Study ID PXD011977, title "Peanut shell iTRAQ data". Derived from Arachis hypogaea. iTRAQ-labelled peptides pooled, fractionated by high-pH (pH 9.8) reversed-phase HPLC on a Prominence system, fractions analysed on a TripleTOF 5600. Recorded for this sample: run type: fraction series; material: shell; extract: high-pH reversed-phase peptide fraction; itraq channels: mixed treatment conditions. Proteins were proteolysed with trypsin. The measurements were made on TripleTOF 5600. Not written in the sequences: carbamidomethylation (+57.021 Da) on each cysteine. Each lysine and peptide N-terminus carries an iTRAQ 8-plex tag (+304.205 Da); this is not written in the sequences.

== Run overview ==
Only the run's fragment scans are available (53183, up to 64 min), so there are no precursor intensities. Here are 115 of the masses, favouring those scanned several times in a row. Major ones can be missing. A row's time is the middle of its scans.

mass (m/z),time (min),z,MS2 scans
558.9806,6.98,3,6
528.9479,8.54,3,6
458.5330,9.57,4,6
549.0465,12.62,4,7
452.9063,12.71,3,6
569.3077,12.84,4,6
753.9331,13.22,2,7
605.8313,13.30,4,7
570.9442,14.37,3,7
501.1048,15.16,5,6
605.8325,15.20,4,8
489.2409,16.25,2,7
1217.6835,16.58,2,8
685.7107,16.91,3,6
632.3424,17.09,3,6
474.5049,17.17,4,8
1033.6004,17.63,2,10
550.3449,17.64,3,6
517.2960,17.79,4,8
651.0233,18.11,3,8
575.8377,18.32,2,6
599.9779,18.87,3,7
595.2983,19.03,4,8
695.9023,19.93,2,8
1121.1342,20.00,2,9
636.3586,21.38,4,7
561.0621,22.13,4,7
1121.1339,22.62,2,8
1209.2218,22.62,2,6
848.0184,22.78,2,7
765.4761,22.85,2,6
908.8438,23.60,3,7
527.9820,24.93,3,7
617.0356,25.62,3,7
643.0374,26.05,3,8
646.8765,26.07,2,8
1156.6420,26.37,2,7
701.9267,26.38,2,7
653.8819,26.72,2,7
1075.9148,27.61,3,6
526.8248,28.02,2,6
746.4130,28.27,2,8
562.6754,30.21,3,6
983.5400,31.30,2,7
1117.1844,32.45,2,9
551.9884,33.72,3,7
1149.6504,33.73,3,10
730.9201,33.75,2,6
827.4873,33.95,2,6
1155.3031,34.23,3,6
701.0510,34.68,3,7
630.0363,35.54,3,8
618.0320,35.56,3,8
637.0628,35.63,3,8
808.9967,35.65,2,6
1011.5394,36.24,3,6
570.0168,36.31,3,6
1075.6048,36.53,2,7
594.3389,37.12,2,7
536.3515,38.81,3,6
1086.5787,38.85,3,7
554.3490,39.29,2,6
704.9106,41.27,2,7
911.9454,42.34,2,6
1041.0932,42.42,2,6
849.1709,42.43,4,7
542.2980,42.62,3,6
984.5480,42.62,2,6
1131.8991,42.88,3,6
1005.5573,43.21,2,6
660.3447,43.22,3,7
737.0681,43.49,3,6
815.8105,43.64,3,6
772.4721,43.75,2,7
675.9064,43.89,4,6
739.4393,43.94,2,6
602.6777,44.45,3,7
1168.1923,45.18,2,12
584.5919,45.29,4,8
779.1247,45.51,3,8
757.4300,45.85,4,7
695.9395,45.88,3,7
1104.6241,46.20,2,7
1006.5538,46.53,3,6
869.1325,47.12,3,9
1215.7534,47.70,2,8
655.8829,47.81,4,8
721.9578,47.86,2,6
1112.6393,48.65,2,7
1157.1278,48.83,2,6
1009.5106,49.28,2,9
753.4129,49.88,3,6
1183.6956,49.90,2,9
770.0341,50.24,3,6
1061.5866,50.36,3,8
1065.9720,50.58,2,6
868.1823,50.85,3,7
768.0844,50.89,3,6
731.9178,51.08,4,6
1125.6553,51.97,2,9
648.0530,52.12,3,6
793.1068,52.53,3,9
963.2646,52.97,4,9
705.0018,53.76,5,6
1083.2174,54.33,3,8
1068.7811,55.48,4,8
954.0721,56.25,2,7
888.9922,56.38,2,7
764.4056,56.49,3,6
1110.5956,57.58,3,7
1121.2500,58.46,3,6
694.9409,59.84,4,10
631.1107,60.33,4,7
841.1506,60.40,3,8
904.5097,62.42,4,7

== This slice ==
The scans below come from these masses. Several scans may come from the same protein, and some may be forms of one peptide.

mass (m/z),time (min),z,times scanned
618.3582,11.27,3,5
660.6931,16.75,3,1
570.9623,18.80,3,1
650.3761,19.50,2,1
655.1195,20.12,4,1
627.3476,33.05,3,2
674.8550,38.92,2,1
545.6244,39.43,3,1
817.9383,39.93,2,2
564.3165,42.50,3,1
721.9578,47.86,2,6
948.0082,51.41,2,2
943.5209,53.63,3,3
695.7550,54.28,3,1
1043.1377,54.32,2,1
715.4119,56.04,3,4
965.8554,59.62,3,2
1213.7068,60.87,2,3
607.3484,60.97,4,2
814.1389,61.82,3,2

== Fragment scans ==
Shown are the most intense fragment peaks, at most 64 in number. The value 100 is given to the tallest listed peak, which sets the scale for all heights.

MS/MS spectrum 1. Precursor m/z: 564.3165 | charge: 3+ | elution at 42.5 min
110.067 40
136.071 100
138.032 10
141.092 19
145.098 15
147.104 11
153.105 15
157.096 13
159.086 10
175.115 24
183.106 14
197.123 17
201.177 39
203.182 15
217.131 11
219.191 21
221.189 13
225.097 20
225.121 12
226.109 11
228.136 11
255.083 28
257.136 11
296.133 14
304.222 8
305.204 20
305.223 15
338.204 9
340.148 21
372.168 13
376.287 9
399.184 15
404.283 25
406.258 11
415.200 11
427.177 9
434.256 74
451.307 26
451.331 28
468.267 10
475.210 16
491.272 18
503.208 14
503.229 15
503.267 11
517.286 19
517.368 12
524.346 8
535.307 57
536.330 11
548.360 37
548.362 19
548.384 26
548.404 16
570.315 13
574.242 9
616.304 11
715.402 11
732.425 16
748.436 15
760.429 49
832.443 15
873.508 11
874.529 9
Likeliest peptide: ETPQLLMASHFL
Estimated confidence: 90%
Close rivals: none in contention
Protein: AAA+ ATPase domain-containing protein (Ahy_A10g048469, A0A445B570)
Fragment matches:
110.067 40 unassigned
136.071 100 unassigned
138.032 10 unassigned
141.092 19 unassigned
145.098 15 unassigned
147.104 11 unassigned
153.105 15 unassigned
157.096 13 unassigned
159.086 10 unassigned
175.115 24 unassigned
183.106 14 unassigned
197.123 17 unassigned
201.177 39 unassigned
203.182 15 unassigned
217.131 11 unassigned
219.191 21 unassigned
221.189 13 unassigned
225.097 20 unassigned
225.121 12 unassigned
226.109 11 unassigned
228.136 11 unassigned
255.083 28 unassigned
257.136 11 unassigned
296.133 14 unassigned
304.222 8 unassigned
305.204 20 unassigned
305.223 15 unassigned
338.204 9 unassigned
340.148 21 unassigned
372.168 13 unassigned
376.287 9 unassigned
399.184 15 unassigned
404.283 25 unassigned
406.258 11 a1
415.200 11 unassigned
427.177 9 unassigned
434.256 74 b1
451.307 26 unassigned
451.331 28 unassigned
468.267 10 unassigned
475.210 16 unassigned
491.272 18 unassigned
503.208 14 unassigned
503.229 15 unassigned
503.267 11 y4
517.286 19 b2-H2O
517.368 12 unassigned
524.346 8 unassigned
535.307 57 b2
536.330 11 unassigned
548.360 37 unassigned
548.362 19 unassigned
548.384 26 unassigned
548.404 16 unassigned
570.315 13 y10-NH3^2
574.242 9 unassigned
616.304 11 unassigned
715.402 11 unassigned
732.425 16 a4
748.436 15 unassigned
760.429 49 b4
832.443 15 unassigned
873.508 11 b5
874.529 9 unassigned

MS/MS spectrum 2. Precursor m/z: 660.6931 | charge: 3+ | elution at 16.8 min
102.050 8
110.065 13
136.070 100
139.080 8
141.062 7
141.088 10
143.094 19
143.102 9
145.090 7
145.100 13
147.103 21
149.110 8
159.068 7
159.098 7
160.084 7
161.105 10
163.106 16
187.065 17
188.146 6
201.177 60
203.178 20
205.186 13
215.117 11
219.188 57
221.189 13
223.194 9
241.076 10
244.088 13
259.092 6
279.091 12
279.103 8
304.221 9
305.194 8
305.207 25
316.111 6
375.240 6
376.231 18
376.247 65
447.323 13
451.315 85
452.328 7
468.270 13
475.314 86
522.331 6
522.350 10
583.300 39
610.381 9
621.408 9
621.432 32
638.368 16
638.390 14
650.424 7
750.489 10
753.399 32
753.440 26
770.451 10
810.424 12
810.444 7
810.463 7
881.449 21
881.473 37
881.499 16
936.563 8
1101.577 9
Likeliest peptide: AVYDQYGEEGLK
Estimated confidence: 99%
Close rivals: none in contention
Protein: J domain-containing protein (Ahy_A02g006731, A0A445EB96)
Fragment matches:
102.050 8 unassigned
110.065 13 unassigned
136.070 100 unassigned
139.080 8 unassigned
141.062 7 unassigned
141.088 10 unassigned
143.094 19 unassigned
143.102 9 unassigned
145.090 7 unassigned
145.100 13 unassigned
147.103 21 unassigned
149.110 8 unassigned
159.068 7 unassigned
159.098 7 unassigned
160.084 7 unassigned
161.105 10 unassigned
163.106 16 unassigned
187.065 17 unassigned
188.146 6 unassigned
201.177 60 unassigned
203.178 20 unassigned
205.186 13 unassigned
215.117 11 unassigned
219.188 57 unassigned
221.189 13 unassigned
223.194 9 unassigned
241.076 10 unassigned
244.088 13 unassigned
259.092 6 unassigned
279.091 12 unassigned
279.103 8 unassigned
304.221 9 unassigned
305.194 8 unassigned
305.207 25 unassigned
316.111 6 int GEE
375.240 6 unassigned
376.231 18 unassigned
376.247 65 b1
447.323 13 a2
451.315 85 y1
452.328 7 unassigned
468.270 13 unassigned
475.314 86 b2
522.331 6 unassigned
522.350 10 unassigned
583.300 39 unassigned
610.381 9 a3
621.408 9 unassigned
621.432 32 y3
638.368 16 unassigned
638.390 14 b3
650.424 7 unassigned
750.489 10 unassigned
753.399 32 b4
753.440 26 unassigned
770.451 10 unassigned
810.424 12 unassigned
810.444 7 unassigned
810.463 7 unassigned
881.449 21 unassigned
881.473 37 b5
881.499 16 unassigned
936.563 8 unassigned
1101.577 9 unassigned

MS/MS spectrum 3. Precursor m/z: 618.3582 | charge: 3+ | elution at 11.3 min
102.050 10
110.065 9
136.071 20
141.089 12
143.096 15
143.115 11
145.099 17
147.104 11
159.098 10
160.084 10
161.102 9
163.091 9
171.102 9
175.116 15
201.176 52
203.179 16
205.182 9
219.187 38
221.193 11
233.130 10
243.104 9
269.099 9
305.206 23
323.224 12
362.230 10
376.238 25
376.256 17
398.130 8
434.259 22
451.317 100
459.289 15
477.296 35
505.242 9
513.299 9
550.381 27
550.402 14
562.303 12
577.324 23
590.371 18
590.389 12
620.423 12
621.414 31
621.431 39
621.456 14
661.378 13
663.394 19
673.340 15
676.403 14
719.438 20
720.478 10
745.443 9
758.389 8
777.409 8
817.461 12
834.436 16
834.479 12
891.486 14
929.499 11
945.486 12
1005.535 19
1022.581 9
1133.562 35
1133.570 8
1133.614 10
Likeliest peptide: ATLEDGNQVAVK
Estimated confidence: 99%
Close rivals: none in contention
Protein: Protein kinase domain-containing protein (Ahy_B02g061362, A0A445AKR3)
Fragment matches:
102.050 10 unassigned
110.065 9 unassigned
136.071 20 unassigned
141.089 12 unassigned
143.096 15 unassigned
143.115 11 unassigned
145.099 17 unassigned
147.104 11 unassigned
159.098 10 unassigned
160.084 10 unassigned
161.102 9 unassigned
163.091 9 unassigned
171.102 9 unassigned
175.116 15 unassigned
201.176 52 unassigned
203.179 16 unassigned
205.182 9 unassigned
219.187 38 unassigned
221.193 11 unassigned
233.130 10 unassigned
243.104 9 unassigned
269.099 9 unassigned
305.206 23 unassigned
323.224 12 unassigned
362.230 10 unassigned
376.238 25 unassigned
376.256 17 b1
398.130 8 unassigned
434.259 22 unassigned
451.317 100 y1
459.289 15 b2-H2O
477.296 35 b2
505.242 9 unassigned
513.299 9 unassigned
550.381 27 y2
550.402 14 unassigned
562.303 12 unassigned
577.324 23 unassigned
590.371 18 unassigned
590.389 12 b3
620.423 12 unassigned
621.414 31 unassigned
621.431 39 y3
621.456 14 unassigned
661.378 13 unassigned
663.394 19 unassigned
673.340 15 unassigned
676.403 14 unassigned
719.438 20 unassigned
720.478 10 y4
745.443 9 unassigned
758.389 8 unassigned
777.409 8 unassigned
817.461 12 unassigned
834.436 16 b5
834.479 12 unassigned
891.486 14 b6
929.499 11 unassigned
945.486 12 unassigned
1005.535 19 b7
1022.581 9 unassigned
1133.562 35 unassigned
1133.570 8 b8
1133.614 10 unassigned

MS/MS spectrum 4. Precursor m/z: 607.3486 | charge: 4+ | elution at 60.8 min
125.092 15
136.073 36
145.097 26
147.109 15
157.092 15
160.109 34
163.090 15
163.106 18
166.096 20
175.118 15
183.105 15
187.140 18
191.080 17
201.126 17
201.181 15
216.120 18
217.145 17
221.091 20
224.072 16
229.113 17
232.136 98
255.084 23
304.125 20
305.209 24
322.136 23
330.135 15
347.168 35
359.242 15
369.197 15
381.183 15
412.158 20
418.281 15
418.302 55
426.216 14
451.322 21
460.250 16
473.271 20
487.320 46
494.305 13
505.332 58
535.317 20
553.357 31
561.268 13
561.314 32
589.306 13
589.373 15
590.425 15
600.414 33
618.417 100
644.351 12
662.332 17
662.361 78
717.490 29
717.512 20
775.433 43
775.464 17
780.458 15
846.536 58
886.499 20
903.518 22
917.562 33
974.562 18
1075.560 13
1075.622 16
Likeliest peptide: ISLVEALTGYTAQLTTLDGR
Estimated confidence: 99%
Close rivals: none in contention
Protein: J domain-containing protein (Ahy_A02g006731, A0A445EB96)
Fragment matches:
125.092 15 unassigned
136.073 36 unassigned
145.097 26 unassigned
147.109 15 unassigned
157.092 15 unassigned
160.109 34 unassigned
163.090 15 unassigned
163.106 18 unassigned
166.096 20 unassigned
175.118 15 y1
183.105 15 unassigned
187.140 18 unassigned
191.080 17 unassigned
201.126 17 int SL
201.181 15 unassigned
216.120 18 unassigned
217.145 17 unassigned
221.091 20 int GY
224.072 16 unassigned
229.113 17 unassigned
232.136 98 y2
255.084 23 unassigned
304.125 20 unassigned
305.209 24 unassigned
322.136 23 unassigned
330.135 15 y3-NH3
347.168 35 y3
359.242 15 unassigned
369.197 15 unassigned
381.183 15 unassigned
412.158 20 unassigned
418.281 15 unassigned
418.302 55 b1
426.216 14 unassigned
451.322 21 unassigned
460.250 16 y4
473.271 20 unassigned
487.320 46 b2-H2O
494.305 13 unassigned
505.332 58 b2
535.317 20 unassigned
553.357 31 unassigned
561.268 13 unassigned
561.314 32 unassigned
589.306 13 unassigned
589.373 15 unassigned
590.425 15 a3
600.414 33 b3-H2O
618.417 100 b3
644.351 12 unassigned
662.332 17 unassigned
662.361 78 unassigned
717.490 29 b4
717.512 20 unassigned
775.433 43 y7
775.464 17 unassigned
780.458 15 unassigned
846.536 58 b5
886.499 20 unassigned
903.518 22 unassigned
917.562 33 b6
974.562 18 unassigned
1075.560 13 y10
1075.622 16 unassigned

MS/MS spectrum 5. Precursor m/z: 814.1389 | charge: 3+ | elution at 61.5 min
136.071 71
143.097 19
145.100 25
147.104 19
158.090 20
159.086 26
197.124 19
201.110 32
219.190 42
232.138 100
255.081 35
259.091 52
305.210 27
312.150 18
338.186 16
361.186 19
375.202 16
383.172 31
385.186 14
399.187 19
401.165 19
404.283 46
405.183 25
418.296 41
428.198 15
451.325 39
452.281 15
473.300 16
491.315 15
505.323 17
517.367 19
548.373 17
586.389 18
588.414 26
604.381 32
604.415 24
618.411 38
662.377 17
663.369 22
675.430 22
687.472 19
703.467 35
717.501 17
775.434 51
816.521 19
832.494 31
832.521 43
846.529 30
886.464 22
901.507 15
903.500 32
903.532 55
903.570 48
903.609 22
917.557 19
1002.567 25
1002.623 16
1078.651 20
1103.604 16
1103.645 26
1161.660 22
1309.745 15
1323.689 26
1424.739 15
Likeliest peptide: VSLVEALTGYTVQLTTLDGR
Estimated confidence: 99%
Close rivals: none in contention
Protein: a variant or close relative of J domain-containing protein (Ahy_A02g006731, A0A445EB96)
Fragment matches:
136.071 71 unassigned
143.097 19 unassigned
145.100 25 unassigned
147.104 19 unassigned
158.090 20 y1-NH3
159.086 26 unassigned
197.124 19 unassigned
201.110 32 unassigned
219.190 42 unassigned
232.138 100 y2
255.081 35 unassigned
259.091 52 unassigned
305.210 27 unassigned
312.150 18 unassigned
338.186 16 unassigned
361.186 19 unassigned
375.202 16 unassigned
383.172 31 unassigned
385.186 14 unassigned
399.187 19 unassigned
401.165 19 unassigned
404.283 46 b1
405.183 25 unassigned
418.296 41 unassigned
428.198 15 unassigned
451.325 39 unassigned
452.281 15 unassigned
473.300 16 b2-H2O
491.315 15 b2
505.323 17 unassigned
517.367 19 unassigned
548.373 17 unassigned
586.389 18 b3-H2O
588.414 26 unassigned
604.381 32 unassigned
604.415 24 unassigned
618.411 38 unassigned
662.377 17 unassigned
663.369 22 unassigned
675.430 22 unassigned
687.472 19 unassigned
703.467 35 b4
717.501 17 unassigned
775.434 51 y7
816.521 19 unassigned
832.494 31 unassigned
832.521 43 b5
846.529 30 unassigned
886.464 22 y8-NH3
901.507 15 unassigned
903.500 32 y8
903.532 55 b6
903.570 48 unassigned
903.609 22 unassigned
917.557 19 unassigned
1002.567 25 y9
1002.623 16 unassigned
1078.651 20 unassigned
1103.604 16 y10
1103.645 26 unassigned
1161.660 22 unassigned
1309.745 15 unassigned
1323.689 26 y12
1424.739 15 y13

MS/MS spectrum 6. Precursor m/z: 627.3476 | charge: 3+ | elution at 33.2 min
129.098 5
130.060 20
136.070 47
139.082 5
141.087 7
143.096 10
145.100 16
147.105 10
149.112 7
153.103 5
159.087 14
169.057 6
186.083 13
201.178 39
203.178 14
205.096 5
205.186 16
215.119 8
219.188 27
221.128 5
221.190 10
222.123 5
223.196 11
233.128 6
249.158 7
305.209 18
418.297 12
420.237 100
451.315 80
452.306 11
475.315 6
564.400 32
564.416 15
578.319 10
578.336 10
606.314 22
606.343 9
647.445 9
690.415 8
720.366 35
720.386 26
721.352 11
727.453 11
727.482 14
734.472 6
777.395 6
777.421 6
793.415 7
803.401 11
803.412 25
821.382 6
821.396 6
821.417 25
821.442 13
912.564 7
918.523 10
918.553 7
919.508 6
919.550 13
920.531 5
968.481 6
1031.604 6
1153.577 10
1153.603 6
Likeliest peptide: DWNTFGQYLK
Estimated confidence: 99%
Close rivals: none in contention
Protein: ALOG domain-containing protein (Ahy_B02g058627, A0A445AEZ2)
Fragment matches:
129.098 5 unassigned
130.060 20 unassigned
136.070 47 unassigned
139.082 5 unassigned
141.087 7 unassigned
143.096 10 unassigned
145.100 16 unassigned
147.105 10 unassigned
149.112 7 unassigned
153.103 5 unassigned
159.087 14 unassigned
169.057 6 unassigned
186.083 13 unassigned
201.178 39 unassigned
203.178 14 unassigned
205.096 5 unassigned
205.186 16 unassigned
215.119 8 unassigned
219.188 27 unassigned
221.128 5 unassigned
221.190 10 unassigned
222.123 5 unassigned
223.196 11 unassigned
233.128 6 unassigned
249.158 7 unassigned
305.209 18 tag ion
418.297 12 unassigned
420.237 100 b1
451.315 80 y1
452.306 11 unassigned
475.315 6 unassigned
564.400 32 y2
564.416 15 unassigned
578.319 10 a2
578.336 10 unassigned
606.314 22 b2
606.343 9 unassigned
647.445 9 unassigned
690.415 8 unassigned
720.366 35 b3
720.386 26 unassigned
721.352 11 unassigned
727.453 11 y3
727.482 14 unassigned
734.472 6 unassigned
777.395 6 unassigned
777.421 6 unassigned
793.415 7 a4
803.401 11 b4-H2O
803.412 25 unassigned
821.382 6 unassigned
821.396 6 unassigned
821.417 25 b4
821.442 13 unassigned
912.564 7 unassigned
918.523 10 unassigned
918.553 7 unassigned
919.508 6 unassigned
919.550 13 unassigned
920.531 5 unassigned
968.481 6 b5
1031.604 6 unassigned
1153.577 10 b7
1153.603 6 unassigned

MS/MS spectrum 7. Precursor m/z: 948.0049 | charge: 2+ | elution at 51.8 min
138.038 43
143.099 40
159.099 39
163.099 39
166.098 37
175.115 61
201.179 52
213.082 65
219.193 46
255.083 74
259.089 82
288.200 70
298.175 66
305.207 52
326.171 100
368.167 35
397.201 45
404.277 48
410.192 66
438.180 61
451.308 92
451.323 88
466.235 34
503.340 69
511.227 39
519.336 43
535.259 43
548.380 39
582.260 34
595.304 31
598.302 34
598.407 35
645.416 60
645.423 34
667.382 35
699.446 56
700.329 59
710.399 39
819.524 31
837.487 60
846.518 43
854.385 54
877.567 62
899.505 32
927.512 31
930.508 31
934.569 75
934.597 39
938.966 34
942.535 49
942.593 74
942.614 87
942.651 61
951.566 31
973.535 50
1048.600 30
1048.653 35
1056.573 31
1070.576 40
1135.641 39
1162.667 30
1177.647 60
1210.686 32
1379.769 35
Likeliest peptide: no peptide assigned

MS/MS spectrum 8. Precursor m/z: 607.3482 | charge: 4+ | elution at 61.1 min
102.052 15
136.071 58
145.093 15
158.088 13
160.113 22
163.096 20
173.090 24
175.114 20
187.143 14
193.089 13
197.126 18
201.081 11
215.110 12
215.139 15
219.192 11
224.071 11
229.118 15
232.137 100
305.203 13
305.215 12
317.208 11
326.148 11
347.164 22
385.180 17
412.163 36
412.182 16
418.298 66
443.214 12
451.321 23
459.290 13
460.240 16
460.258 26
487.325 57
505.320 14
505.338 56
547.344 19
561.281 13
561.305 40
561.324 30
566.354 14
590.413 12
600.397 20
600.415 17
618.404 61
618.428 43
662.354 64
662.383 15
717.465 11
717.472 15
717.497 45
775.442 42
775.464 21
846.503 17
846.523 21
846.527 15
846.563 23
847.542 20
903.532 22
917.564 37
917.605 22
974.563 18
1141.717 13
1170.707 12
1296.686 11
Same precursor as scan 4 and at about the same time. Recurring here: scan 4's b2, b3, b5, b6, y2, y3, y4 and y7.
Likeliest peptide: ISLVEALTGYTAQLTTLDGR
Estimated confidence: 99%
Close rivals: none in contention
Protein: J domain-containing protein (Ahy_A02g006731, A0A445EB96)
Fragment matches:
102.052 15 unassigned
136.071 58 unassigned
145.093 15 unassigned
158.088 13 unassigned
160.113 22 unassigned
163.096 20 unassigned
173.090 24 unassigned
175.114 20 unassigned
187.143 14 int LT-CO
193.089 13 unassigned
197.126 18 unassigned
201.081 11 unassigned
215.110 12 y2-NH3
215.139 15 int LT
219.192 11 unassigned
224.071 11 unassigned
229.118 15 int VE
232.137 100 y2
305.203 13 unassigned
305.215 12 tag ion
317.208 11 unassigned
326.148 11 unassigned
347.164 22 y3
385.180 17 unassigned
412.163 36 unassigned
412.182 16 unassigned
418.298 66 b1
443.214 12 unassigned
451.321 23 unassigned
459.290 13 unassigned
460.240 16 unassigned
460.258 26 y4
487.325 57 b2-H2O
505.320 14 b2
505.338 56 unassigned
547.344 19 unassigned
561.281 13 unassigned
561.305 40 y5
561.324 30 unassigned
566.354 14 unassigned
590.413 12 a3
600.397 20 b3-H2O
600.415 17 unassigned
618.404 61 b3
618.428 43 unassigned
662.354 64 y6
662.383 15 unassigned
717.465 11 unassigned
717.472 15 b4
717.497 45 unassigned
775.442 42 y7
775.464 21 unassigned
846.503 17 unassigned
846.523 21 b5
846.527 15 unassigned
846.563 23 unassigned
847.542 20 unassigned
903.532 22 unassigned
917.564 37 b6
917.605 22 unassigned
974.563 18 unassigned
1141.717 13 unassigned
1170.707 12 b9-H2O
1296.686 11 unassigned

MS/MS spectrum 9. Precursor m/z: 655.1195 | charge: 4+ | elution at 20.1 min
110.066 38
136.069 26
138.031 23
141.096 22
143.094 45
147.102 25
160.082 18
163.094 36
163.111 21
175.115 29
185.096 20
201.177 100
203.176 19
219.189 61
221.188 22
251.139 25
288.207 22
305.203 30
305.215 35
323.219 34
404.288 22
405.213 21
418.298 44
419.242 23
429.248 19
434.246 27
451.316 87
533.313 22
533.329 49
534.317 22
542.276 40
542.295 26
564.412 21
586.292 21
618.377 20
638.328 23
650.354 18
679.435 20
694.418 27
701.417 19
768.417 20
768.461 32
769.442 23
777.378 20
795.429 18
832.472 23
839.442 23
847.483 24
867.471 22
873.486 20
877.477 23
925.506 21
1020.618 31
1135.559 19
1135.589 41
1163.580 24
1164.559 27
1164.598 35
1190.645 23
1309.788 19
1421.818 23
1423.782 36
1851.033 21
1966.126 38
Likeliest peptide: IDPNQIPRPSPGSSVILHETR
Estimated confidence: 90%
Close rivals: none in contention
Protein: Protein transport protein Sec24-like (Ahy_B09g099750, A0A444XVN1)
Fragment matches:
110.066 38 unassigned
136.069 26 unassigned
138.031 23 unassigned
141.096 22 unassigned
143.094 45 unassigned
147.102 25 unassigned
160.082 18 unassigned
163.094 36 unassigned
163.111 21 unassigned
175.115 29 unassigned
185.096 20 unassigned
201.177 100 unassigned
203.176 19 unassigned
219.189 61 unassigned
221.188 22 unassigned
251.139 25 unassigned
288.207 22 unassigned
305.203 30 unassigned
305.215 35 tag ion
323.219 34 unassigned
404.288 22 unassigned
405.213 21 y3
418.298 44 b1
419.242 23 unassigned
429.248 19 unassigned
434.246 27 unassigned
451.316 87 unassigned
533.313 22 unassigned
533.329 49 b2
534.317 22 unassigned
542.276 40 y4
542.295 26 unassigned
564.412 21 unassigned
586.292 21 unassigned
618.377 20 unassigned
638.328 23 y5-NH3
650.354 18 unassigned
679.435 20 unassigned
694.418 27 unassigned
701.417 19 unassigned
768.417 20 y14^2
768.461 32 unassigned
769.442 23 unassigned
777.378 20 unassigned
795.429 18 unassigned
832.472 23 b13^2
839.442 23 unassigned
847.483 24 unassigned
867.471 22 b14-NH3^2
873.486 20 y16^2
877.477 23 unassigned
925.506 21 b15^2
1020.618 31 unassigned
1135.559 19 unassigned
1135.589 41 unassigned
1163.580 24 unassigned
1164.559 27 unassigned
1164.598 35 unassigned
1190.645 23 unassigned
1309.788 19 unassigned
1421.818 23 unassigned
1423.782 36 unassigned
1851.033 21 unassigned
1966.126 38 unassigned

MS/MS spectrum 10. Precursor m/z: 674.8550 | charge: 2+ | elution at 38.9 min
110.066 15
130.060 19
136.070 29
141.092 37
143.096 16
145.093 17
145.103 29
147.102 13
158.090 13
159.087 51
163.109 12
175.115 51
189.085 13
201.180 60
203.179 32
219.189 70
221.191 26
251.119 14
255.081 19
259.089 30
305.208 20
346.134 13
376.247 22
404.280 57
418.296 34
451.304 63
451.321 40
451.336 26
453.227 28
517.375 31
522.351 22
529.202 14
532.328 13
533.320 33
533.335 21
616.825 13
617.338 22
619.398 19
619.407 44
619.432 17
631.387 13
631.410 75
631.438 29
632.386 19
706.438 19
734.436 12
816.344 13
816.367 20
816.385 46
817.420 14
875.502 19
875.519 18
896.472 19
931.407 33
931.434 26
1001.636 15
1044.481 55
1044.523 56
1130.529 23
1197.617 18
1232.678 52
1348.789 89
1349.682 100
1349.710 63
Likeliest peptide: IDFSEFMR
Estimated confidence: 90%
Close rivals: none in contention
Protein: AAA+ ATPase domain-containing protein (Ahy_A10g048469, A0A445B570)
Fragment matches:
110.066 15 unassigned
130.060 19 unassigned
136.070 29 unassigned
141.092 37 unassigned
143.096 16 unassigned
145.093 17 unassigned
145.103 29 unassigned
147.102 13 unassigned
158.090 13 y1-NH3
159.087 51 unassigned
163.109 12 unassigned
175.115 51 unassigned
189.085 13 unassigned
201.180 60 unassigned
203.179 32 unassigned
219.189 70 unassigned
221.191 26 unassigned
251.119 14 unassigned
255.081 19 unassigned
259.089 30 unassigned
305.208 20 unassigned
346.134 13 unassigned
376.247 22 unassigned
404.280 57 unassigned
418.296 34 b1
451.304 63 unassigned
451.321 40 unassigned
451.336 26 unassigned
453.227 28 y3
517.375 31 unassigned
522.351 22 unassigned
529.202 14 unassigned
532.328 13 unassigned
533.320 33 b2
533.335 21 unassigned
616.825 13 unassigned
617.338 22 unassigned
619.398 19 unassigned
619.407 44 unassigned
619.432 17 unassigned
631.387 13 unassigned
631.410 75 unassigned
631.438 29 unassigned
632.386 19 unassigned
706.438 19 unassigned
734.436 12 unassigned
816.344 13 unassigned
816.367 20 y6
816.385 46 unassigned
817.420 14 unassigned
875.502 19 unassigned
875.519 18 unassigned
896.472 19 b5
931.407 33 y7
931.434 26 unassigned
1001.636 15 unassigned
1044.481 55 unassigned
1044.523 56 unassigned
1130.529 23 unassigned
1197.617 18 unassigned
1232.678 52 unassigned
1348.789 89 unassigned
1349.682 100 unassigned
1349.710 63 unassigned

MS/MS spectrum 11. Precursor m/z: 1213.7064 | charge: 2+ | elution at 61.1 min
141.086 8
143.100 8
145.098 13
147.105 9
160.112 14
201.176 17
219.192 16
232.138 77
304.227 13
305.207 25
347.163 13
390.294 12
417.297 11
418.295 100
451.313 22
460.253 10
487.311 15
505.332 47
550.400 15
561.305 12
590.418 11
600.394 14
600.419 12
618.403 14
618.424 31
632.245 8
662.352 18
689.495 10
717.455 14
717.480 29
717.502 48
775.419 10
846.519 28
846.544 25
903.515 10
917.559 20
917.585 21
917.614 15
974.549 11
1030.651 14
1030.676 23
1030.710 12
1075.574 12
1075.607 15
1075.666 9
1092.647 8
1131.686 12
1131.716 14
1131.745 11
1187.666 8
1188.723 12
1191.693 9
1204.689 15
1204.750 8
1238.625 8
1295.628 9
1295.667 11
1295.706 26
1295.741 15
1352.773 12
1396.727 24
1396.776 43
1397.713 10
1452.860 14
Same neutral mass as scan 4, at another charge and at about the same time. The peaks in common include that scan's b4, b5, b6, y2, y3, y4, y7 and y10.
Likeliest peptide: ISLVEALTGYTAQLTTLDGR
Estimated confidence: 99%
Close rivals: none in contention
Protein: J domain-containing protein (Ahy_A02g006731, A0A445EB96)
Fragment matches:
141.086 8 unassigned
143.100 8 unassigned
145.098 13 unassigned
147.105 9 unassigned
160.112 14 unassigned
201.176 17 unassigned
219.192 16 unassigned
232.138 77 y2
304.227 13 unassigned
305.207 25 unassigned
347.163 13 y3
390.294 12 unassigned
417.297 11 unassigned
418.295 100 b1
451.313 22 unassigned
460.253 10 y4
487.311 15 b2-H2O
505.332 47 b2
550.400 15 unassigned
561.305 12 y5
590.418 11 a3
600.394 14 b3-H2O
600.419 12 unassigned
618.403 14 b3
618.424 31 unassigned
632.245 8 unassigned
662.352 18 y6
689.495 10 unassigned
717.455 14 unassigned
717.480 29 b4
717.502 48 unassigned
775.419 10 y7
846.519 28 b5
846.544 25 unassigned
903.515 10 unassigned
917.559 20 b6
917.585 21 unassigned
917.614 15 unassigned
974.549 11 unassigned
1030.651 14 b7
1030.676 23 unassigned
1030.710 12 unassigned
1075.574 12 y10
1075.607 15 unassigned
1075.666 9 unassigned
1092.647 8 unassigned
1131.686 12 b8
1131.716 14 unassigned
1131.745 11 unassigned
1187.666 8 unassigned
1188.723 12 b9
1191.693 9 unassigned
1204.689 15 parent-H2O^2
1204.750 8 unassigned
1238.625 8 y11
1295.628 9 unassigned
1295.667 11 y12
1295.706 26 unassigned
1295.741 15 unassigned
1352.773 12 unassigned
1396.727 24 y13
1396.776 43 unassigned
1397.713 10 unassigned
1452.860 14 unassigned

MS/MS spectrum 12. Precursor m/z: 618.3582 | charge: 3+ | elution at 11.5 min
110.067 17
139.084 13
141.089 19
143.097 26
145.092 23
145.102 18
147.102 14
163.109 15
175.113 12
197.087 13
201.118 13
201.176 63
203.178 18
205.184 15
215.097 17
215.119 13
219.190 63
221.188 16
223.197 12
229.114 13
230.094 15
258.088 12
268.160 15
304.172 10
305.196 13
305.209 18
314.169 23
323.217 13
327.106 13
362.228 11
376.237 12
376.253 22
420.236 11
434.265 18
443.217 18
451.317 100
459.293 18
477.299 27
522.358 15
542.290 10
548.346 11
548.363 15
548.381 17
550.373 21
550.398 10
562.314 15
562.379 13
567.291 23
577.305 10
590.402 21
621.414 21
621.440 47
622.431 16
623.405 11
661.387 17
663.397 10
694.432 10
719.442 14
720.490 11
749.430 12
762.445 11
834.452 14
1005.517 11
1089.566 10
The same precursor as scan 3 and at about the same time. Shared peaks include scan 3's b1, b2, b5, b7, y1 and y4.
Likeliest peptide: ATLEDGNQVAVK
Estimated confidence: 99%
Close rivals: none in contention
Protein: Protein kinase domain-containing protein (Ahy_B02g061362, A0A445AKR3)
Fragment matches:
110.067 17 unassigned
139.084 13 unassigned
141.089 19 unassigned
143.097 26 unassigned
145.092 23 unassigned
145.102 18 unassigned
147.102 14 unassigned
163.109 15 unassigned
175.113 12 unassigned
197.087 13 unassigned
201.118 13 unassigned
201.176 63 unassigned
203.178 18 unassigned
205.184 15 unassigned
215.097 17 unassigned
215.119 13 unassigned
219.190 63 unassigned
221.188 16 unassigned
223.197 12 unassigned
229.114 13 unassigned
230.094 15 unassigned
258.088 12 unassigned
268.160 15 unassigned
304.172 10 unassigned
305.196 13 unassigned
305.209 18 unassigned
314.169 23 unassigned
323.217 13 unassigned
327.106 13 unassigned
362.228 11 unassigned
376.237 12 unassigned
376.253 22 b1
420.236 11 unassigned
434.265 18 unassigned
443.217 18 unassigned
451.317 100 y1
459.293 18 b2-H2O
477.299 27 b2
522.358 15 unassigned
542.290 10 unassigned
548.346 11 unassigned
548.363 15 unassigned
548.381 17 unassigned
550.373 21 unassigned
550.398 10 unassigned
562.314 15 unassigned
562.379 13 a3
567.291 23 unassigned
577.305 10 unassigned
590.402 21 unassigned
621.414 21 y3
621.440 47 unassigned
622.431 16 unassigned
623.405 11 unassigned
661.387 17 unassigned
663.397 10 unassigned
694.432 10 unassigned
719.442 14 unassigned
720.490 11 y4
749.430 12 unassigned
762.445 11 unassigned
834.452 14 b5
1005.517 11 b7
1089.566 10 unassigned

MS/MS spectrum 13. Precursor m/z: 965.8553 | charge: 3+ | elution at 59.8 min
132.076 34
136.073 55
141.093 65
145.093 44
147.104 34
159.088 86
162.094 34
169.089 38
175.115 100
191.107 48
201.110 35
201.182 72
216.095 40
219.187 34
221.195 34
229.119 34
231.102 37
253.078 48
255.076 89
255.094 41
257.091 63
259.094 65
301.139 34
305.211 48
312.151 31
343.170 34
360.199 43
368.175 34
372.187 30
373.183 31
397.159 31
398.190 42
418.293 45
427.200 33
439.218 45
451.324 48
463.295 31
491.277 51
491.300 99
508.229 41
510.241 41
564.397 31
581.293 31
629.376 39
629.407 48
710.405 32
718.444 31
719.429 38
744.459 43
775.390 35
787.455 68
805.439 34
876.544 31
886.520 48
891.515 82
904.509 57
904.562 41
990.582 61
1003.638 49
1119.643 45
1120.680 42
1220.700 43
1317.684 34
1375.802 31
Likeliest peptide: WVQSVVQDEWNTEVFDVELLR
Estimated confidence: 60%
Close rivals: none in contention
Protein: Protein kinase domain-containing protein (Ahy_A07g032197, A0A445C673), if the peptide is right
Fragment matches:
132.076 34 unassigned
136.073 55 unassigned
141.093 65 unassigned
145.093 44 unassigned
147.104 34 unassigned
159.088 86 unassigned
162.094 34 unassigned
169.089 38 unassigned
175.115 100 unassigned
191.107 48 unassigned
201.110 35 unassigned
201.182 72 unassigned
216.095 40 unassigned
219.187 34 unassigned
221.195 34 unassigned
229.119 34 unassigned
231.102 37 unassigned
253.078 48 unassigned
255.076 89 unassigned
255.094 41 unassigned
257.091 63 unassigned
259.094 65 unassigned
301.139 34 unassigned
305.211 48 tag ion
312.151 31 unassigned
343.170 34 unassigned
360.199 43 unassigned
368.175 34 unassigned
372.187 30 unassigned
373.183 31 unassigned
397.159 31 unassigned
398.190 42 unassigned
418.293 45 unassigned
427.200 33 unassigned
439.218 45 unassigned
451.324 48 unassigned
463.295 31 a1
491.277 51 unassigned
491.300 99 b1
508.229 41 unassigned
510.241 41 unassigned
564.397 31 unassigned
581.293 31 unassigned
629.376 39 unassigned
629.407 48 y5
710.405 32 unassigned
718.444 31 unassigned
719.429 38 unassigned
744.459 43 unassigned
775.390 35 unassigned
787.455 68 b4-H2O
805.439 34 b4
876.544 31 unassigned
886.520 48 b5-H2O
891.515 82 unassigned
904.509 57 b5
904.562 41 unassigned
990.582 61 unassigned
1003.638 49 unassigned
1119.643 45 unassigned
1120.680 42 unassigned
1220.700 43 unassigned
1317.684 34 y11-NH3
1375.802 31 unassigned

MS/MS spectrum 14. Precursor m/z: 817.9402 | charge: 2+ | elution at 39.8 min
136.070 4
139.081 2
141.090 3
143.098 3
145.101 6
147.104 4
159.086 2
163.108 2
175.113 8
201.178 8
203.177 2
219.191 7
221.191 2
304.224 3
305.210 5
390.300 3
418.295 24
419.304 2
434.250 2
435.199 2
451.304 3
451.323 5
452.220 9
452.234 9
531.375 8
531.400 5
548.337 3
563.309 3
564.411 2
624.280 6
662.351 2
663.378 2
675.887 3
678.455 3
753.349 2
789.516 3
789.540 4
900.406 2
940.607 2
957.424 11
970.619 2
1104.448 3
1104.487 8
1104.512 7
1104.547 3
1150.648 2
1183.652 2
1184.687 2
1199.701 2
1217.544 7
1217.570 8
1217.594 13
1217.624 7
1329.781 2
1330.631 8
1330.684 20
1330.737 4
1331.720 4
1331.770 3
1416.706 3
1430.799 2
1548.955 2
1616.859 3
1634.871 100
Likeliest peptide: LLFGFEGDNYR
Estimated confidence: 99%
Close rivals: none in contention
Protein: NADH:ubiquinone oxidoreductase intermediate-associated protein 30 domain-containing protein (Ahy_B10g106561, A0A444XBU1)
Fragment matches:
136.070 4 unassigned
139.081 2 unassigned
141.090 3 unassigned
143.098 3 unassigned
145.101 6 unassigned
147.104 4 unassigned
159.086 2 unassigned
163.108 2 unassigned
175.113 8 unassigned
201.178 8 unassigned
203.177 2 unassigned
219.191 7 unassigned
221.191 2 unassigned
304.224 3 unassigned
305.210 5 unassigned
390.300 3 a1
418.295 24 b1
419.304 2 unassigned
434.250 2 unassigned
435.199 2 y3-NH3
451.304 3 unassigned
451.323 5 unassigned
452.220 9 y3
452.234 9 unassigned
531.375 8 b2
531.400 5 unassigned
548.337 3 unassigned
563.309 3 unassigned
564.411 2 unassigned
624.280 6 y5
662.351 2 unassigned
663.378 2 unassigned
675.887 3 unassigned
678.455 3 b3
753.349 2 unassigned
789.516 3 unassigned
789.540 4 unassigned
900.406 2 y7
940.607 2 unassigned
957.424 11 y8
970.619 2 unassigned
1104.448 3 unassigned
1104.487 8 y9
1104.512 7 unassigned
1104.547 3 unassigned
1150.648 2 unassigned
1183.652 2 b8
1184.687 2 unassigned
1199.701 2 unassigned
1217.544 7 unassigned
1217.570 8 y10
1217.594 13 unassigned
1217.624 7 unassigned
1329.781 2 unassigned
1330.631 8 unassigned
1330.684 20 unassigned
1330.737 4 unassigned
1331.720 4 unassigned
1331.770 3 unassigned
1416.706 3 unassigned
1430.799 2 unassigned
1548.955 2 unassigned
1616.859 3 unassigned
1634.871 100 parent

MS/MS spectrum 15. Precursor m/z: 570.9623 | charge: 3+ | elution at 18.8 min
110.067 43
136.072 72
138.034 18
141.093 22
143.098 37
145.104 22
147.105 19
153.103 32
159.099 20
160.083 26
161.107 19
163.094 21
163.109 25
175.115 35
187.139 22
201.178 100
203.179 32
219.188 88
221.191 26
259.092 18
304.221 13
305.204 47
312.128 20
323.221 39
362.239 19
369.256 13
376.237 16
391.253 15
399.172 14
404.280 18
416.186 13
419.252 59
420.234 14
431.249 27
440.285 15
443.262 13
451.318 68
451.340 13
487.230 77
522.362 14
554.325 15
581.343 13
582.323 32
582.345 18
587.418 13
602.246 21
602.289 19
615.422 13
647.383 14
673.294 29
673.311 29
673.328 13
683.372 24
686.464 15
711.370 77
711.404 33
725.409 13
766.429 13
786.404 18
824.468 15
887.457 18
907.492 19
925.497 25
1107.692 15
Likeliest peptide: no reliable match

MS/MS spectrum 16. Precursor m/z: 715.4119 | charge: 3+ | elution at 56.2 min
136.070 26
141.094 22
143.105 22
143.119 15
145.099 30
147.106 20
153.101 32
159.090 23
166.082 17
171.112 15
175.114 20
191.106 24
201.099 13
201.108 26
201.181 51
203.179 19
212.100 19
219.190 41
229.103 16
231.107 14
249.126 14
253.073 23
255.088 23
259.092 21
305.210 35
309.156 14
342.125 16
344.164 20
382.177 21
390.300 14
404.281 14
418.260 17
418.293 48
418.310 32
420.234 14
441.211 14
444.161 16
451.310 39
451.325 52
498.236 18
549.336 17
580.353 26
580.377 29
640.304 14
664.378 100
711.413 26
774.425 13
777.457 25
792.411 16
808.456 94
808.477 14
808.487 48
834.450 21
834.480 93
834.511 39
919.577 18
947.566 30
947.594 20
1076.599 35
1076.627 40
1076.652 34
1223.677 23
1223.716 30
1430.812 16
Likeliest peptide: LMDLGLEFIPMEK
Estimated confidence: 99%
Close rivals: none in contention
Protein: NAD-dependent epimerase/dehydratase domain-containing protein (Ahy_B07g087064, A0A444YB57)
Fragment matches:
136.070 26 unassigned
141.094 22 unassigned
143.105 22 unassigned
143.119 15 unassigned
145.099 30 unassigned
147.106 20 unassigned
153.101 32 unassigned
159.090 23 unassigned
166.082 17 unassigned
171.112 15 unassigned
175.114 20 unassigned
191.106 24 unassigned
201.099 13 unassigned
201.108 26 unassigned
201.181 51 unassigned
203.179 19 unassigned
212.100 19 unassigned
219.190 41 unassigned
229.103 16 unassigned
231.107 14 unassigned
249.126 14 unassigned
253.073 23 unassigned
255.088 23 unassigned
259.092 21 unassigned
305.210 35 unassigned
309.156 14 unassigned
342.125 16 unassigned
344.164 20 unassigned
382.177 21 unassigned
390.300 14 a1
404.281 14 unassigned
418.260 17 unassigned
418.293 48 b1
418.310 32 unassigned
420.234 14 unassigned
441.211 14 unassigned
444.161 16 unassigned
451.310 39 unassigned
451.325 52 y1
498.236 18 unassigned
549.336 17 b2
580.353 26 y2
580.377 29 unassigned
640.304 14 unassigned
664.378 100 b3
711.413 26 y3
774.425 13 unassigned
777.457 25 b4
792.411 16 unassigned
808.456 94 y4
808.477 14 unassigned
808.487 48 unassigned
834.450 21 unassigned
834.480 93 b5
834.511 39 unassigned
919.577 18 unassigned
947.566 30 b6
947.594 20 unassigned
1076.599 35 b7
1076.627 40 unassigned
1076.652 34 unassigned
1223.677 23 b8
1223.716 30 unassigned
1430.812 16 unassigned

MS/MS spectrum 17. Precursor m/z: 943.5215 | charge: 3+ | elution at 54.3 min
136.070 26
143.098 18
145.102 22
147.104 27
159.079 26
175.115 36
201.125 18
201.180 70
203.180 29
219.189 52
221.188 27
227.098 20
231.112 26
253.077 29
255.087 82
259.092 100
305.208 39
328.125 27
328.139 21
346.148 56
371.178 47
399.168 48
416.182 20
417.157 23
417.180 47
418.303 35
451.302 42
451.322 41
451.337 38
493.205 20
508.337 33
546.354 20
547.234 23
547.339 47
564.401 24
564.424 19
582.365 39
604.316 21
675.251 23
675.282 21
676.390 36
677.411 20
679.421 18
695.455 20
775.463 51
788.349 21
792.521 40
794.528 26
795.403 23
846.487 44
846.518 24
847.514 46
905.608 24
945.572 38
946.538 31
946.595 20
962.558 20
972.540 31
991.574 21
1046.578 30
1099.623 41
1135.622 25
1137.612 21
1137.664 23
Likeliest peptide: LQQTASGFPEMLSYNEVIDILR
Estimated confidence: 50%
Close rivals: none in contention
Protein: Aminoacyl-tRNA synthetase class II (D/K/N) domain-containing protein (Ahy_A09g045952, A0A445BNI7), if the peptide is right
Fragment matches:
136.070 26 unassigned
143.098 18 unassigned
145.102 22 unassigned
147.104 27 unassigned
159.079 26 unassigned
175.115 36 unassigned
201.125 18 unassigned
201.180 70 unassigned
203.180 29 unassigned
219.189 52 unassigned
221.188 27 unassigned
227.098 20 unassigned
231.112 26 unassigned
253.077 29 unassigned
255.087 82 unassigned
259.092 100 unassigned
305.208 39 unassigned
328.125 27 unassigned
328.139 21 unassigned
346.148 56 unassigned
371.178 47 unassigned
399.168 48 unassigned
416.182 20 unassigned
417.157 23 unassigned
417.180 47 unassigned
418.303 35 b1
451.302 42 unassigned
451.322 41 unassigned
451.337 38 unassigned
493.205 20 unassigned
508.337 33 unassigned
546.354 20 b2
547.234 23 unassigned
547.339 47 unassigned
564.401 24 unassigned
564.424 19 unassigned
582.365 39 unassigned
604.316 21 unassigned
675.251 23 unassigned
675.282 21 unassigned
676.390 36 unassigned
677.411 20 unassigned
679.421 18 unassigned
695.455 20 unassigned
775.463 51 b4
788.349 21 unassigned
792.521 40 unassigned
794.528 26 unassigned
795.403 23 unassigned
846.487 44 b5
846.518 24 unassigned
847.514 46 unassigned
905.608 24 unassigned
945.572 38 unassigned
946.538 31 unassigned
946.595 20 unassigned
962.558 20 unassigned
972.540 31 b7-H2O
991.574 21 unassigned
1046.578 30 unassigned
1099.623 41 unassigned
1135.622 25 unassigned
1137.612 21 b8
1137.664 23 unassigned

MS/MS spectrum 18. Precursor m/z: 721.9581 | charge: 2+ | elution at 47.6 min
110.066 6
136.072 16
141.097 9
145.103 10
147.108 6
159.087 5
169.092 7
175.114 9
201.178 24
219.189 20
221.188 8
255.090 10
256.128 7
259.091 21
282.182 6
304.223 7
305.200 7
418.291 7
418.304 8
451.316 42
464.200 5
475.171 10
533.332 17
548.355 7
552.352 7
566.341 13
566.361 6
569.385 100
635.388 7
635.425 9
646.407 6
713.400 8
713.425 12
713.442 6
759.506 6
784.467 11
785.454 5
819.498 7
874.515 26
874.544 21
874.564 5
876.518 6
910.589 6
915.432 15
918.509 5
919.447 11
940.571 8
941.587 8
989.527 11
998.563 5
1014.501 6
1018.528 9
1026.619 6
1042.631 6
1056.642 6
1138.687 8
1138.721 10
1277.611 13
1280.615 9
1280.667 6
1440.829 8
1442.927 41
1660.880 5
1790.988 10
Likeliest peptide: LDILDPALLR
Estimated confidence: 99%
Close rivals: none in contention
Protein: AAA+ ATPase domain-containing protein (Ahy_A10g048469, A0A445B570)
Fragment matches:
110.066 6 unassigned
136.072 16 unassigned
141.097 9 unassigned
145.103 10 unassigned
147.108 6 unassigned
159.087 5 unassigned
169.092 7 unassigned
175.114 9 unassigned
201.178 24 unassigned
219.189 20 unassigned
221.188 8 unassigned
255.090 10 unassigned
256.128 7 unassigned
259.091 21 unassigned
282.182 6 unassigned
304.223 7 unassigned
305.200 7 unassigned
418.291 7 b1
418.304 8 unassigned
451.316 42 unassigned
464.200 5 unassigned
475.171 10 unassigned
533.332 17 b2
548.355 7 unassigned
552.352 7 y5-NH3
566.341 13 unassigned
566.361 6 unassigned
569.385 100 y5
635.388 7 unassigned
635.425 9 unassigned
646.407 6 b3
713.400 8 unassigned
713.425 12 unassigned
713.442 6 parent-NH3^2
759.506 6 b4
784.467 11 unassigned
785.454 5 unassigned
819.498 7 unassigned
874.515 26 b5
874.544 21 unassigned
874.564 5 unassigned
876.518 6 unassigned
910.589 6 y8
915.432 15 unassigned
918.509 5 unassigned
919.447 11 unassigned
940.571 8 unassigned
941.587 8 unassigned
989.527 11 unassigned
998.563 5 unassigned
1014.501 6 unassigned
1018.528 9 unassigned
1026.619 6 unassigned
1042.631 6 b7
1056.642 6 unassigned
1138.687 8 unassigned
1138.721 10 unassigned
1277.611 13 unassigned
1280.615 9 unassigned
1280.667 6 unassigned
1440.829 8 unassigned
1442.927 41 unassigned
1660.880 5 unassigned
1790.988 10 unassigned

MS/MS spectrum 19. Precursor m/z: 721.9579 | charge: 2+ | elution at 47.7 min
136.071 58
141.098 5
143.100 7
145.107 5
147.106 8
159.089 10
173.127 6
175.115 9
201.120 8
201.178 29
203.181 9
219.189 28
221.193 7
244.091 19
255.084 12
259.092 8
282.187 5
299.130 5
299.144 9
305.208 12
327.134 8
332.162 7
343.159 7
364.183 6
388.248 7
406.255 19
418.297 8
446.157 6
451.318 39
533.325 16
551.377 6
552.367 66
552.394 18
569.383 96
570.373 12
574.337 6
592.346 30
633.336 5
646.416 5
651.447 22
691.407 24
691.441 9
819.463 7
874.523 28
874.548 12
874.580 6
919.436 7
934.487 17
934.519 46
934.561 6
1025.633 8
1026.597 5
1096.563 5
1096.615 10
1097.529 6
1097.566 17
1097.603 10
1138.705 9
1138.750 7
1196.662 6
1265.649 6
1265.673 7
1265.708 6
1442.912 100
Same precursor as scan 18 and at about the same time. The peaks in common include that scan's b1, b2, b3, b5 and y5.
Likeliest peptide: LDILDPALLR
Estimated confidence: 90%
Close rivals: none in contention
Protein: AAA+ ATPase domain-containing protein (Ahy_A10g048469, A0A445B570)
Fragment matches:
136.071 58 unassigned
141.098 5 unassigned
143.100 7 unassigned
145.107 5 unassigned
147.106 8 unassigned
159.089 10 unassigned
173.127 6 unassigned
175.115 9 unassigned
201.120 8 unassigned
201.178 29 unassigned
203.181 9 unassigned
219.189 28 unassigned
221.193 7 unassigned
244.091 19 unassigned
255.084 12 unassigned
259.092 8 unassigned
282.187 5 unassigned
299.130 5 unassigned
299.144 9 unassigned
305.208 12 unassigned
327.134 8 unassigned
332.162 7 unassigned
343.159 7 unassigned
364.183 6 unassigned
388.248 7 unassigned
406.255 19 unassigned
418.297 8 b1
446.157 6 unassigned
451.318 39 unassigned
533.325 16 b2
551.377 6 unassigned
552.367 66 unassigned
552.394 18 unassigned
569.383 96 y5
570.373 12 unassigned
574.337 6 unassigned
592.346 30 unassigned
633.336 5 unassigned
646.416 5 b3
651.447 22 unassigned
691.407 24 unassigned
691.441 9 unassigned
819.463 7 unassigned
874.523 28 b5
874.548 12 unassigned
874.580 6 unassigned
919.436 7 unassigned
934.487 17 unassigned
934.519 46 unassigned
934.561 6 unassigned
1025.633 8 unassigned
1026.597 5 unassigned
1096.563 5 unassigned
1096.615 10 unassigned
1097.529 6 unassigned
1097.566 17 unassigned
1097.603 10 unassigned
1138.705 9 unassigned
1138.750 7 unassigned
1196.662 6 unassigned
1265.649 6 unassigned
1265.673 7 unassigned
1265.708 6 unassigned
1442.912 100 unassigned

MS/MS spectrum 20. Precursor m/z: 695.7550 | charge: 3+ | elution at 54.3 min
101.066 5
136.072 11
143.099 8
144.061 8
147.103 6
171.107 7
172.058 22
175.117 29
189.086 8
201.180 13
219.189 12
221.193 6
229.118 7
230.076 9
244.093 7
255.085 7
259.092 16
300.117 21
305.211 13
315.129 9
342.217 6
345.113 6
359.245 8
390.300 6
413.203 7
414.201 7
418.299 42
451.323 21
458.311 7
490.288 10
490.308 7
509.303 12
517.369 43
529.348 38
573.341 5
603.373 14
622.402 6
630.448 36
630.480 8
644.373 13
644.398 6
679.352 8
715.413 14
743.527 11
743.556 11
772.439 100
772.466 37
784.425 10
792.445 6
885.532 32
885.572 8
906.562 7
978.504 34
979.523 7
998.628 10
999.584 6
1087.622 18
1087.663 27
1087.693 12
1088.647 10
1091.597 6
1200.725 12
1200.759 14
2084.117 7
Likeliest peptide: LVLLNDDLIGADAVALR
Estimated confidence: 99%
Close rivals: none in contention
Protein: RNase H type-1 domain-containing protein (Ahy_A10g047139, A0A445B1N1)
Fragment matches:
101.066 5 unassigned
136.072 11 unassigned
143.099 8 unassigned
144.061 8 unassigned
147.103 6 unassigned
171.107 7 unassigned
172.058 22 unassigned
175.117 29 y1
189.086 8 unassigned
201.180 13 unassigned
219.189 12 unassigned
221.193 6 unassigned
229.118 7 int DL
230.076 9 int ND
244.093 7 int GAD
255.085 7 unassigned
259.092 16 unassigned
300.117 21 unassigned
305.211 13 unassigned
315.129 9 int GADA
342.217 6 y3-NH3
345.113 6 unassigned
359.245 8 y3
390.300 6 a1
413.203 7 unassigned
414.201 7 unassigned
418.299 42 b1
451.323 21 unassigned
458.311 7 y4
490.288 10 unassigned
490.308 7 unassigned
509.303 12 unassigned
517.369 43 b2
529.348 38 y5
573.341 5 unassigned
603.373 14 unassigned
622.402 6 unassigned
630.448 36 b3
630.480 8 unassigned
644.373 13 y6
644.398 6 unassigned
679.352 8 unassigned
715.413 14 y7
743.527 11 b4
743.556 11 unassigned
772.439 100 y8
772.466 37 unassigned
784.425 10 unassigned
792.445 6 unassigned
885.532 32 y9
885.572 8 unassigned
906.562 7 unassigned
978.504 34 unassigned
979.523 7 unassigned
998.628 10 unassigned
999.584 6 unassigned
1087.622 18 b7
1087.663 27 unassigned
1087.693 12 unassigned
1088.647 10 unassigned
1091.597 6 unassigned
1200.725 12 b8
1200.759 14 unassigned
2084.117 7 unassigned

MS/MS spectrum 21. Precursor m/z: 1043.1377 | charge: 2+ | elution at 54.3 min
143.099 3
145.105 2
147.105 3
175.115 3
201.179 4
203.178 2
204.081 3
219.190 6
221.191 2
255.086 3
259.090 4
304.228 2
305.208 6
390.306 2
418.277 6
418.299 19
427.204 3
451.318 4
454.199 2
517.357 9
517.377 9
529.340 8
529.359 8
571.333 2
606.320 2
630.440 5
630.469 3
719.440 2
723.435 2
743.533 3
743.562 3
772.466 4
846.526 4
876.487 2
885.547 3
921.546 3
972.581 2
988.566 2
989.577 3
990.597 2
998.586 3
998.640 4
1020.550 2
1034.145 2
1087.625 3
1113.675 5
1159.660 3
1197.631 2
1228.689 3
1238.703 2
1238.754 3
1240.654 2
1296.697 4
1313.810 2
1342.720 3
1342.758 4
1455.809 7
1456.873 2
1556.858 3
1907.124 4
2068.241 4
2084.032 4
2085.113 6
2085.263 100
Same neutral mass as scan 20, at another charge and at about the same time. The peaks in common include scan 20's b1, b2, b3, b4, b7, y1 and y5.
Likeliest peptide: LVLLNDDLIGADAVALR
Estimated confidence: 99%
Close rivals: none in contention
Protein: RNase H type-1 domain-containing protein (Ahy_A10g047139, A0A445B1N1)
Fragment matches:
143.099 3 unassigned
145.105 2 unassigned
147.105 3 unassigned
175.115 3 y1
201.179 4 unassigned
203.178 2 unassigned
204.081 3 unassigned
219.190 6 unassigned
221.191 2 unassigned
255.086 3 unassigned
259.090 4 unassigned
304.228 2 unassigned
305.208 6 tag ion
390.306 2 a1
418.277 6 unassigned
418.299 19 b1
427.204 3 unassigned
451.318 4 unassigned
454.199 2 unassigned
517.357 9 b2
517.377 9 unassigned
529.340 8 y5
529.359 8 unassigned
571.333 2 unassigned
606.320 2 y12-NH3^2
630.440 5 b3
630.469 3 unassigned
719.440 2 unassigned
723.435 2 unassigned
743.533 3 b4
743.562 3 unassigned
772.466 4 unassigned
846.526 4 unassigned
876.487 2 unassigned
885.547 3 unassigned
921.546 3 unassigned
972.581 2 b6
988.566 2 unassigned
989.577 3 unassigned
990.597 2 unassigned
998.586 3 y10
998.640 4 unassigned
1020.550 2 unassigned
1034.145 2 unassigned
1087.625 3 b7
1113.675 5 unassigned
1159.660 3 unassigned
1197.631 2 unassigned
1228.689 3 unassigned
1238.703 2 unassigned
1238.754 3 unassigned
1240.654 2 unassigned
1296.697 4 unassigned
1313.810 2 b9
1342.720 3 y13
1342.758 4 unassigned
1455.809 7 y14
1456.873 2 unassigned
1556.858 3 b12
1907.124 4 unassigned
2068.241 4 unassigned
2084.032 4 unassigned
2085.113 6 unassigned
2085.263 100 unassigned

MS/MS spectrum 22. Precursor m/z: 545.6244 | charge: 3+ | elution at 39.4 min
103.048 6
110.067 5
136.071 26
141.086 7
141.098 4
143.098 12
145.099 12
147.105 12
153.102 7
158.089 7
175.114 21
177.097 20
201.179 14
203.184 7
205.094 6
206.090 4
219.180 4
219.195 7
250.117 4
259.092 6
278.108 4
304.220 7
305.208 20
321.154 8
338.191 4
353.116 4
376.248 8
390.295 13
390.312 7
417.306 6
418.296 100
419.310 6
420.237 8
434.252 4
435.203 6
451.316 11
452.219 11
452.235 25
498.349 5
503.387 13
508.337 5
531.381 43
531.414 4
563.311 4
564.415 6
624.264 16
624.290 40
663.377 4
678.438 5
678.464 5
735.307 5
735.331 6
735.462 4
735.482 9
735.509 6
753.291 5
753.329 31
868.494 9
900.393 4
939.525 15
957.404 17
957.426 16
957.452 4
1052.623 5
The same neutral mass as scan 14, at another charge and at about the same time. Shared peaks include scan 14's b1, b2, y3, y5, y7 and y8.
Likeliest peptide: LLFGFEGDNYR
Estimated confidence: 99%
Close rivals: none in contention
Protein: NADH:ubiquinone oxidoreductase intermediate-associated protein 30 domain-containing protein (Ahy_B10g106561, A0A444XBU1)
Fragment matches:
103.048 6 unassigned
110.067 5 unassigned
136.071 26 unassigned
141.086 7 unassigned
141.098 4 unassigned
143.098 12 unassigned
145.099 12 unassigned
147.105 12 unassigned
153.102 7 unassigned
158.089 7 unassigned
175.114 21 unassigned
177.097 20 unassigned
201.179 14 unassigned
203.184 7 unassigned
205.094 6 unassigned
206.090 4 unassigned
219.180 4 unassigned
219.195 7 unassigned
250.117 4 unassigned
259.092 6 unassigned
278.108 4 unassigned
304.220 7 unassigned
305.208 20 unassigned
321.154 8 y2-NH3
338.191 4 unassigned
353.116 4 unassigned
376.248 8 unassigned
390.295 13 a1
390.312 7 unassigned
417.306 6 unassigned
418.296 100 b1
419.310 6 unassigned
420.237 8 unassigned
434.252 4 unassigned
435.203 6 y3-NH3
451.316 11 unassigned
452.219 11 y3
452.235 25 unassigned
498.349 5 unassigned
503.387 13 a2
508.337 5 unassigned
531.381 43 b2
531.414 4 unassigned
563.311 4 unassigned
564.415 6 unassigned
624.264 16 y5
624.290 40 unassigned
663.377 4 unassigned
678.438 5 b3
678.464 5 unassigned
735.307 5 y6-H2O
735.331 6 unassigned
735.462 4 b4
735.482 9 unassigned
735.509 6 unassigned
753.291 5 unassigned
753.329 31 y6
868.494 9 unassigned
900.393 4 y7
939.525 15 unassigned
957.404 17 y8
957.426 16 unassigned
957.452 4 unassigned
1052.623 5 unassigned

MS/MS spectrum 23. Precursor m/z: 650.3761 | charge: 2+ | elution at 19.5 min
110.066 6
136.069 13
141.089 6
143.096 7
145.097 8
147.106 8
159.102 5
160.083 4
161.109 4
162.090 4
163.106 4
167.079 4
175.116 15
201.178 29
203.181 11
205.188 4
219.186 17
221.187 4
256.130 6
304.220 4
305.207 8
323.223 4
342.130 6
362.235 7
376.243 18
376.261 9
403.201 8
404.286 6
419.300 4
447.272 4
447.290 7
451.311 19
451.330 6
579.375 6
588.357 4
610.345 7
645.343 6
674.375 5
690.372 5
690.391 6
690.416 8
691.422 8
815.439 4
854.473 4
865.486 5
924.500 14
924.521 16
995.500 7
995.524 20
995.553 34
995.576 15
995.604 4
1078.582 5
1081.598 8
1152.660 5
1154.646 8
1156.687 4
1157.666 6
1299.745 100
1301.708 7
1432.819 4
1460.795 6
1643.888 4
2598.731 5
Likeliest peptide: AAYPSAFIR
Estimated confidence: 90%
Close rivals: none in contention
Protein: Ribulose bisphosphate carboxylase small subunit (rbcS, A0A075M506)
Fragment matches:
110.066 6 unassigned
136.069 13 unassigned
141.089 6 unassigned
143.096 7 unassigned
145.097 8 unassigned
147.106 8 unassigned
159.102 5 unassigned
160.083 4 unassigned
161.109 4 unassigned
162.090 4 unassigned
163.106 4 unassigned
167.079 4 unassigned
175.116 15 y1
201.178 29 unassigned
203.181 11 unassigned
205.188 4 unassigned
219.186 17 unassigned
221.187 4 unassigned
256.130 6 unassigned
304.220 4 unassigned
305.207 8 unassigned
323.223 4 unassigned
342.130 6 unassigned
362.235 7 unassigned
376.243 18 b1
376.261 9 unassigned
403.201 8 unassigned
404.286 6 unassigned
419.300 4 a2
447.272 4 unassigned
447.290 7 b2
451.311 19 unassigned
451.330 6 unassigned
579.375 6 unassigned
588.357 4 unassigned
610.345 7 b3
645.343 6 unassigned
674.375 5 unassigned
690.372 5 unassigned
690.391 6 y6
690.416 8 unassigned
691.422 8 unassigned
815.439 4 unassigned
854.473 4 unassigned
865.486 5 b6
924.500 14 y8
924.521 16 unassigned
995.500 7 unassigned
995.524 20 unassigned
995.553 34 unassigned
995.576 15 unassigned
995.604 4 unassigned
1078.582 5 unassigned
1081.598 8 unassigned
1152.660 5 unassigned
1154.646 8 unassigned
1156.687 4 unassigned
1157.666 6 unassigned
1299.745 100 unassigned
1301.708 7 unassigned
1432.819 4 unassigned
1460.795 6 unassigned
1643.888 4 unassigned
2598.731 5 unassigned

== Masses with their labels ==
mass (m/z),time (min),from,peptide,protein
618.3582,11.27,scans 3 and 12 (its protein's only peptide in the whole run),ATLEDGNQVAVK,Protein kinase domain-containing protein (A0A445AKR3) (rests on one peptide)
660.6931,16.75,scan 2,AVYDQYGEEGLK,J domain-containing protein (A0A445EB96)
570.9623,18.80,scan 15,unknown,-
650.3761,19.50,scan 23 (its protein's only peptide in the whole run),AAYPSAFIR,rbcS (rests on one peptide)
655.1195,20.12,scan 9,IDPNQIPRPSPGSSVILHETR,Protein transport protein Sec24-like (A0A444XVN1)
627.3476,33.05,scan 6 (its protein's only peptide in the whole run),DWNTFGQYLK,ALOG domain-containing protein (A0A445AEZ2) (rests on one peptide)
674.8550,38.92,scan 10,IDFSEFMR,AAA+ ATPase domain-containing protein (A0A445B570)
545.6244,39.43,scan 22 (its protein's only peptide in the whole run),LLFGFEGDNYR,NADH:ubiquinone oxidoreductase intermediate-associated protein 30 domain-containing protein (A0A444XBU1) (rests on one peptide)
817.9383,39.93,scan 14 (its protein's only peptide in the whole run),LLFGFEGDNYR,NADH:ubiquinone oxidoreductase intermediate-associated protein 30 domain-containing protein (A0A444XBU1) (rests on one peptide)
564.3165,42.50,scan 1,ETPQLLMASHFL,AAA+ ATPase domain-containing protein (A0A445B570)
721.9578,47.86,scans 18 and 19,LDILDPALLR,AAA+ ATPase domain-containing protein (A0A445B570)
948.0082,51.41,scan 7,unknown,-
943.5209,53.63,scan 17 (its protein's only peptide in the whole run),LQQTASGFPEMLSYNEVIDILR (uncertain),"Aminoacyl-tRNA synthetase class II (D/K/N) domain-containing protein (A0A445BNI7), if the peptide is right (rests on one peptide)"
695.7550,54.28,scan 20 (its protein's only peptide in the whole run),LVLLNDDLIGADAVALR,RNase H type-1 domain-containing protein (A0A445B1N1) (rests on one peptide)
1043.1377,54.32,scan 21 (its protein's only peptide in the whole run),LVLLNDDLIGADAVALR,RNase H type-1 domain-containing protein (A0A445B1N1) (rests on one peptide)
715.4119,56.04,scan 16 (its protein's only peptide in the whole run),LMDLGLEFIPMEK,NAD-dependent epimerase/dehydratase domain-containing protein (A0A444YB57) (rests on one peptide)
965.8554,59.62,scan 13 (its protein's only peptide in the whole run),WVQSVVQDEWNTEVFDVELLR (uncertain),"Protein kinase domain-containing protein (A0A445C673), if the peptide is right (rests on one peptide)"
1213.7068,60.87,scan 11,ISLVEALTGYTAQLTTLDGR,J domain-containing protein (A0A445EB96)
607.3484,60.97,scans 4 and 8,ISLVEALTGYTAQLTTLDGR,J domain-containing protein (A0A445EB96)
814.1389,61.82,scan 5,VSLVEALTGYTVQLTTLDGR,a variant or close relative of J domain-containing protein (A0A445EB96)

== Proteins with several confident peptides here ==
- Scans 1, 10, 18 and 19: 3 peptides of AAA+ ATPase domain-containing protein (Ahy_A10g048469, A0A445B570). These scans cover residues 147-154, 464-473 and 879-890 of its 890 residues.
- Scans 2, 4, 5, 8 and 11: 3 peptides of J domain-containing protein (Ahy_A02g006731, A0A445EB96) or of its close relatives.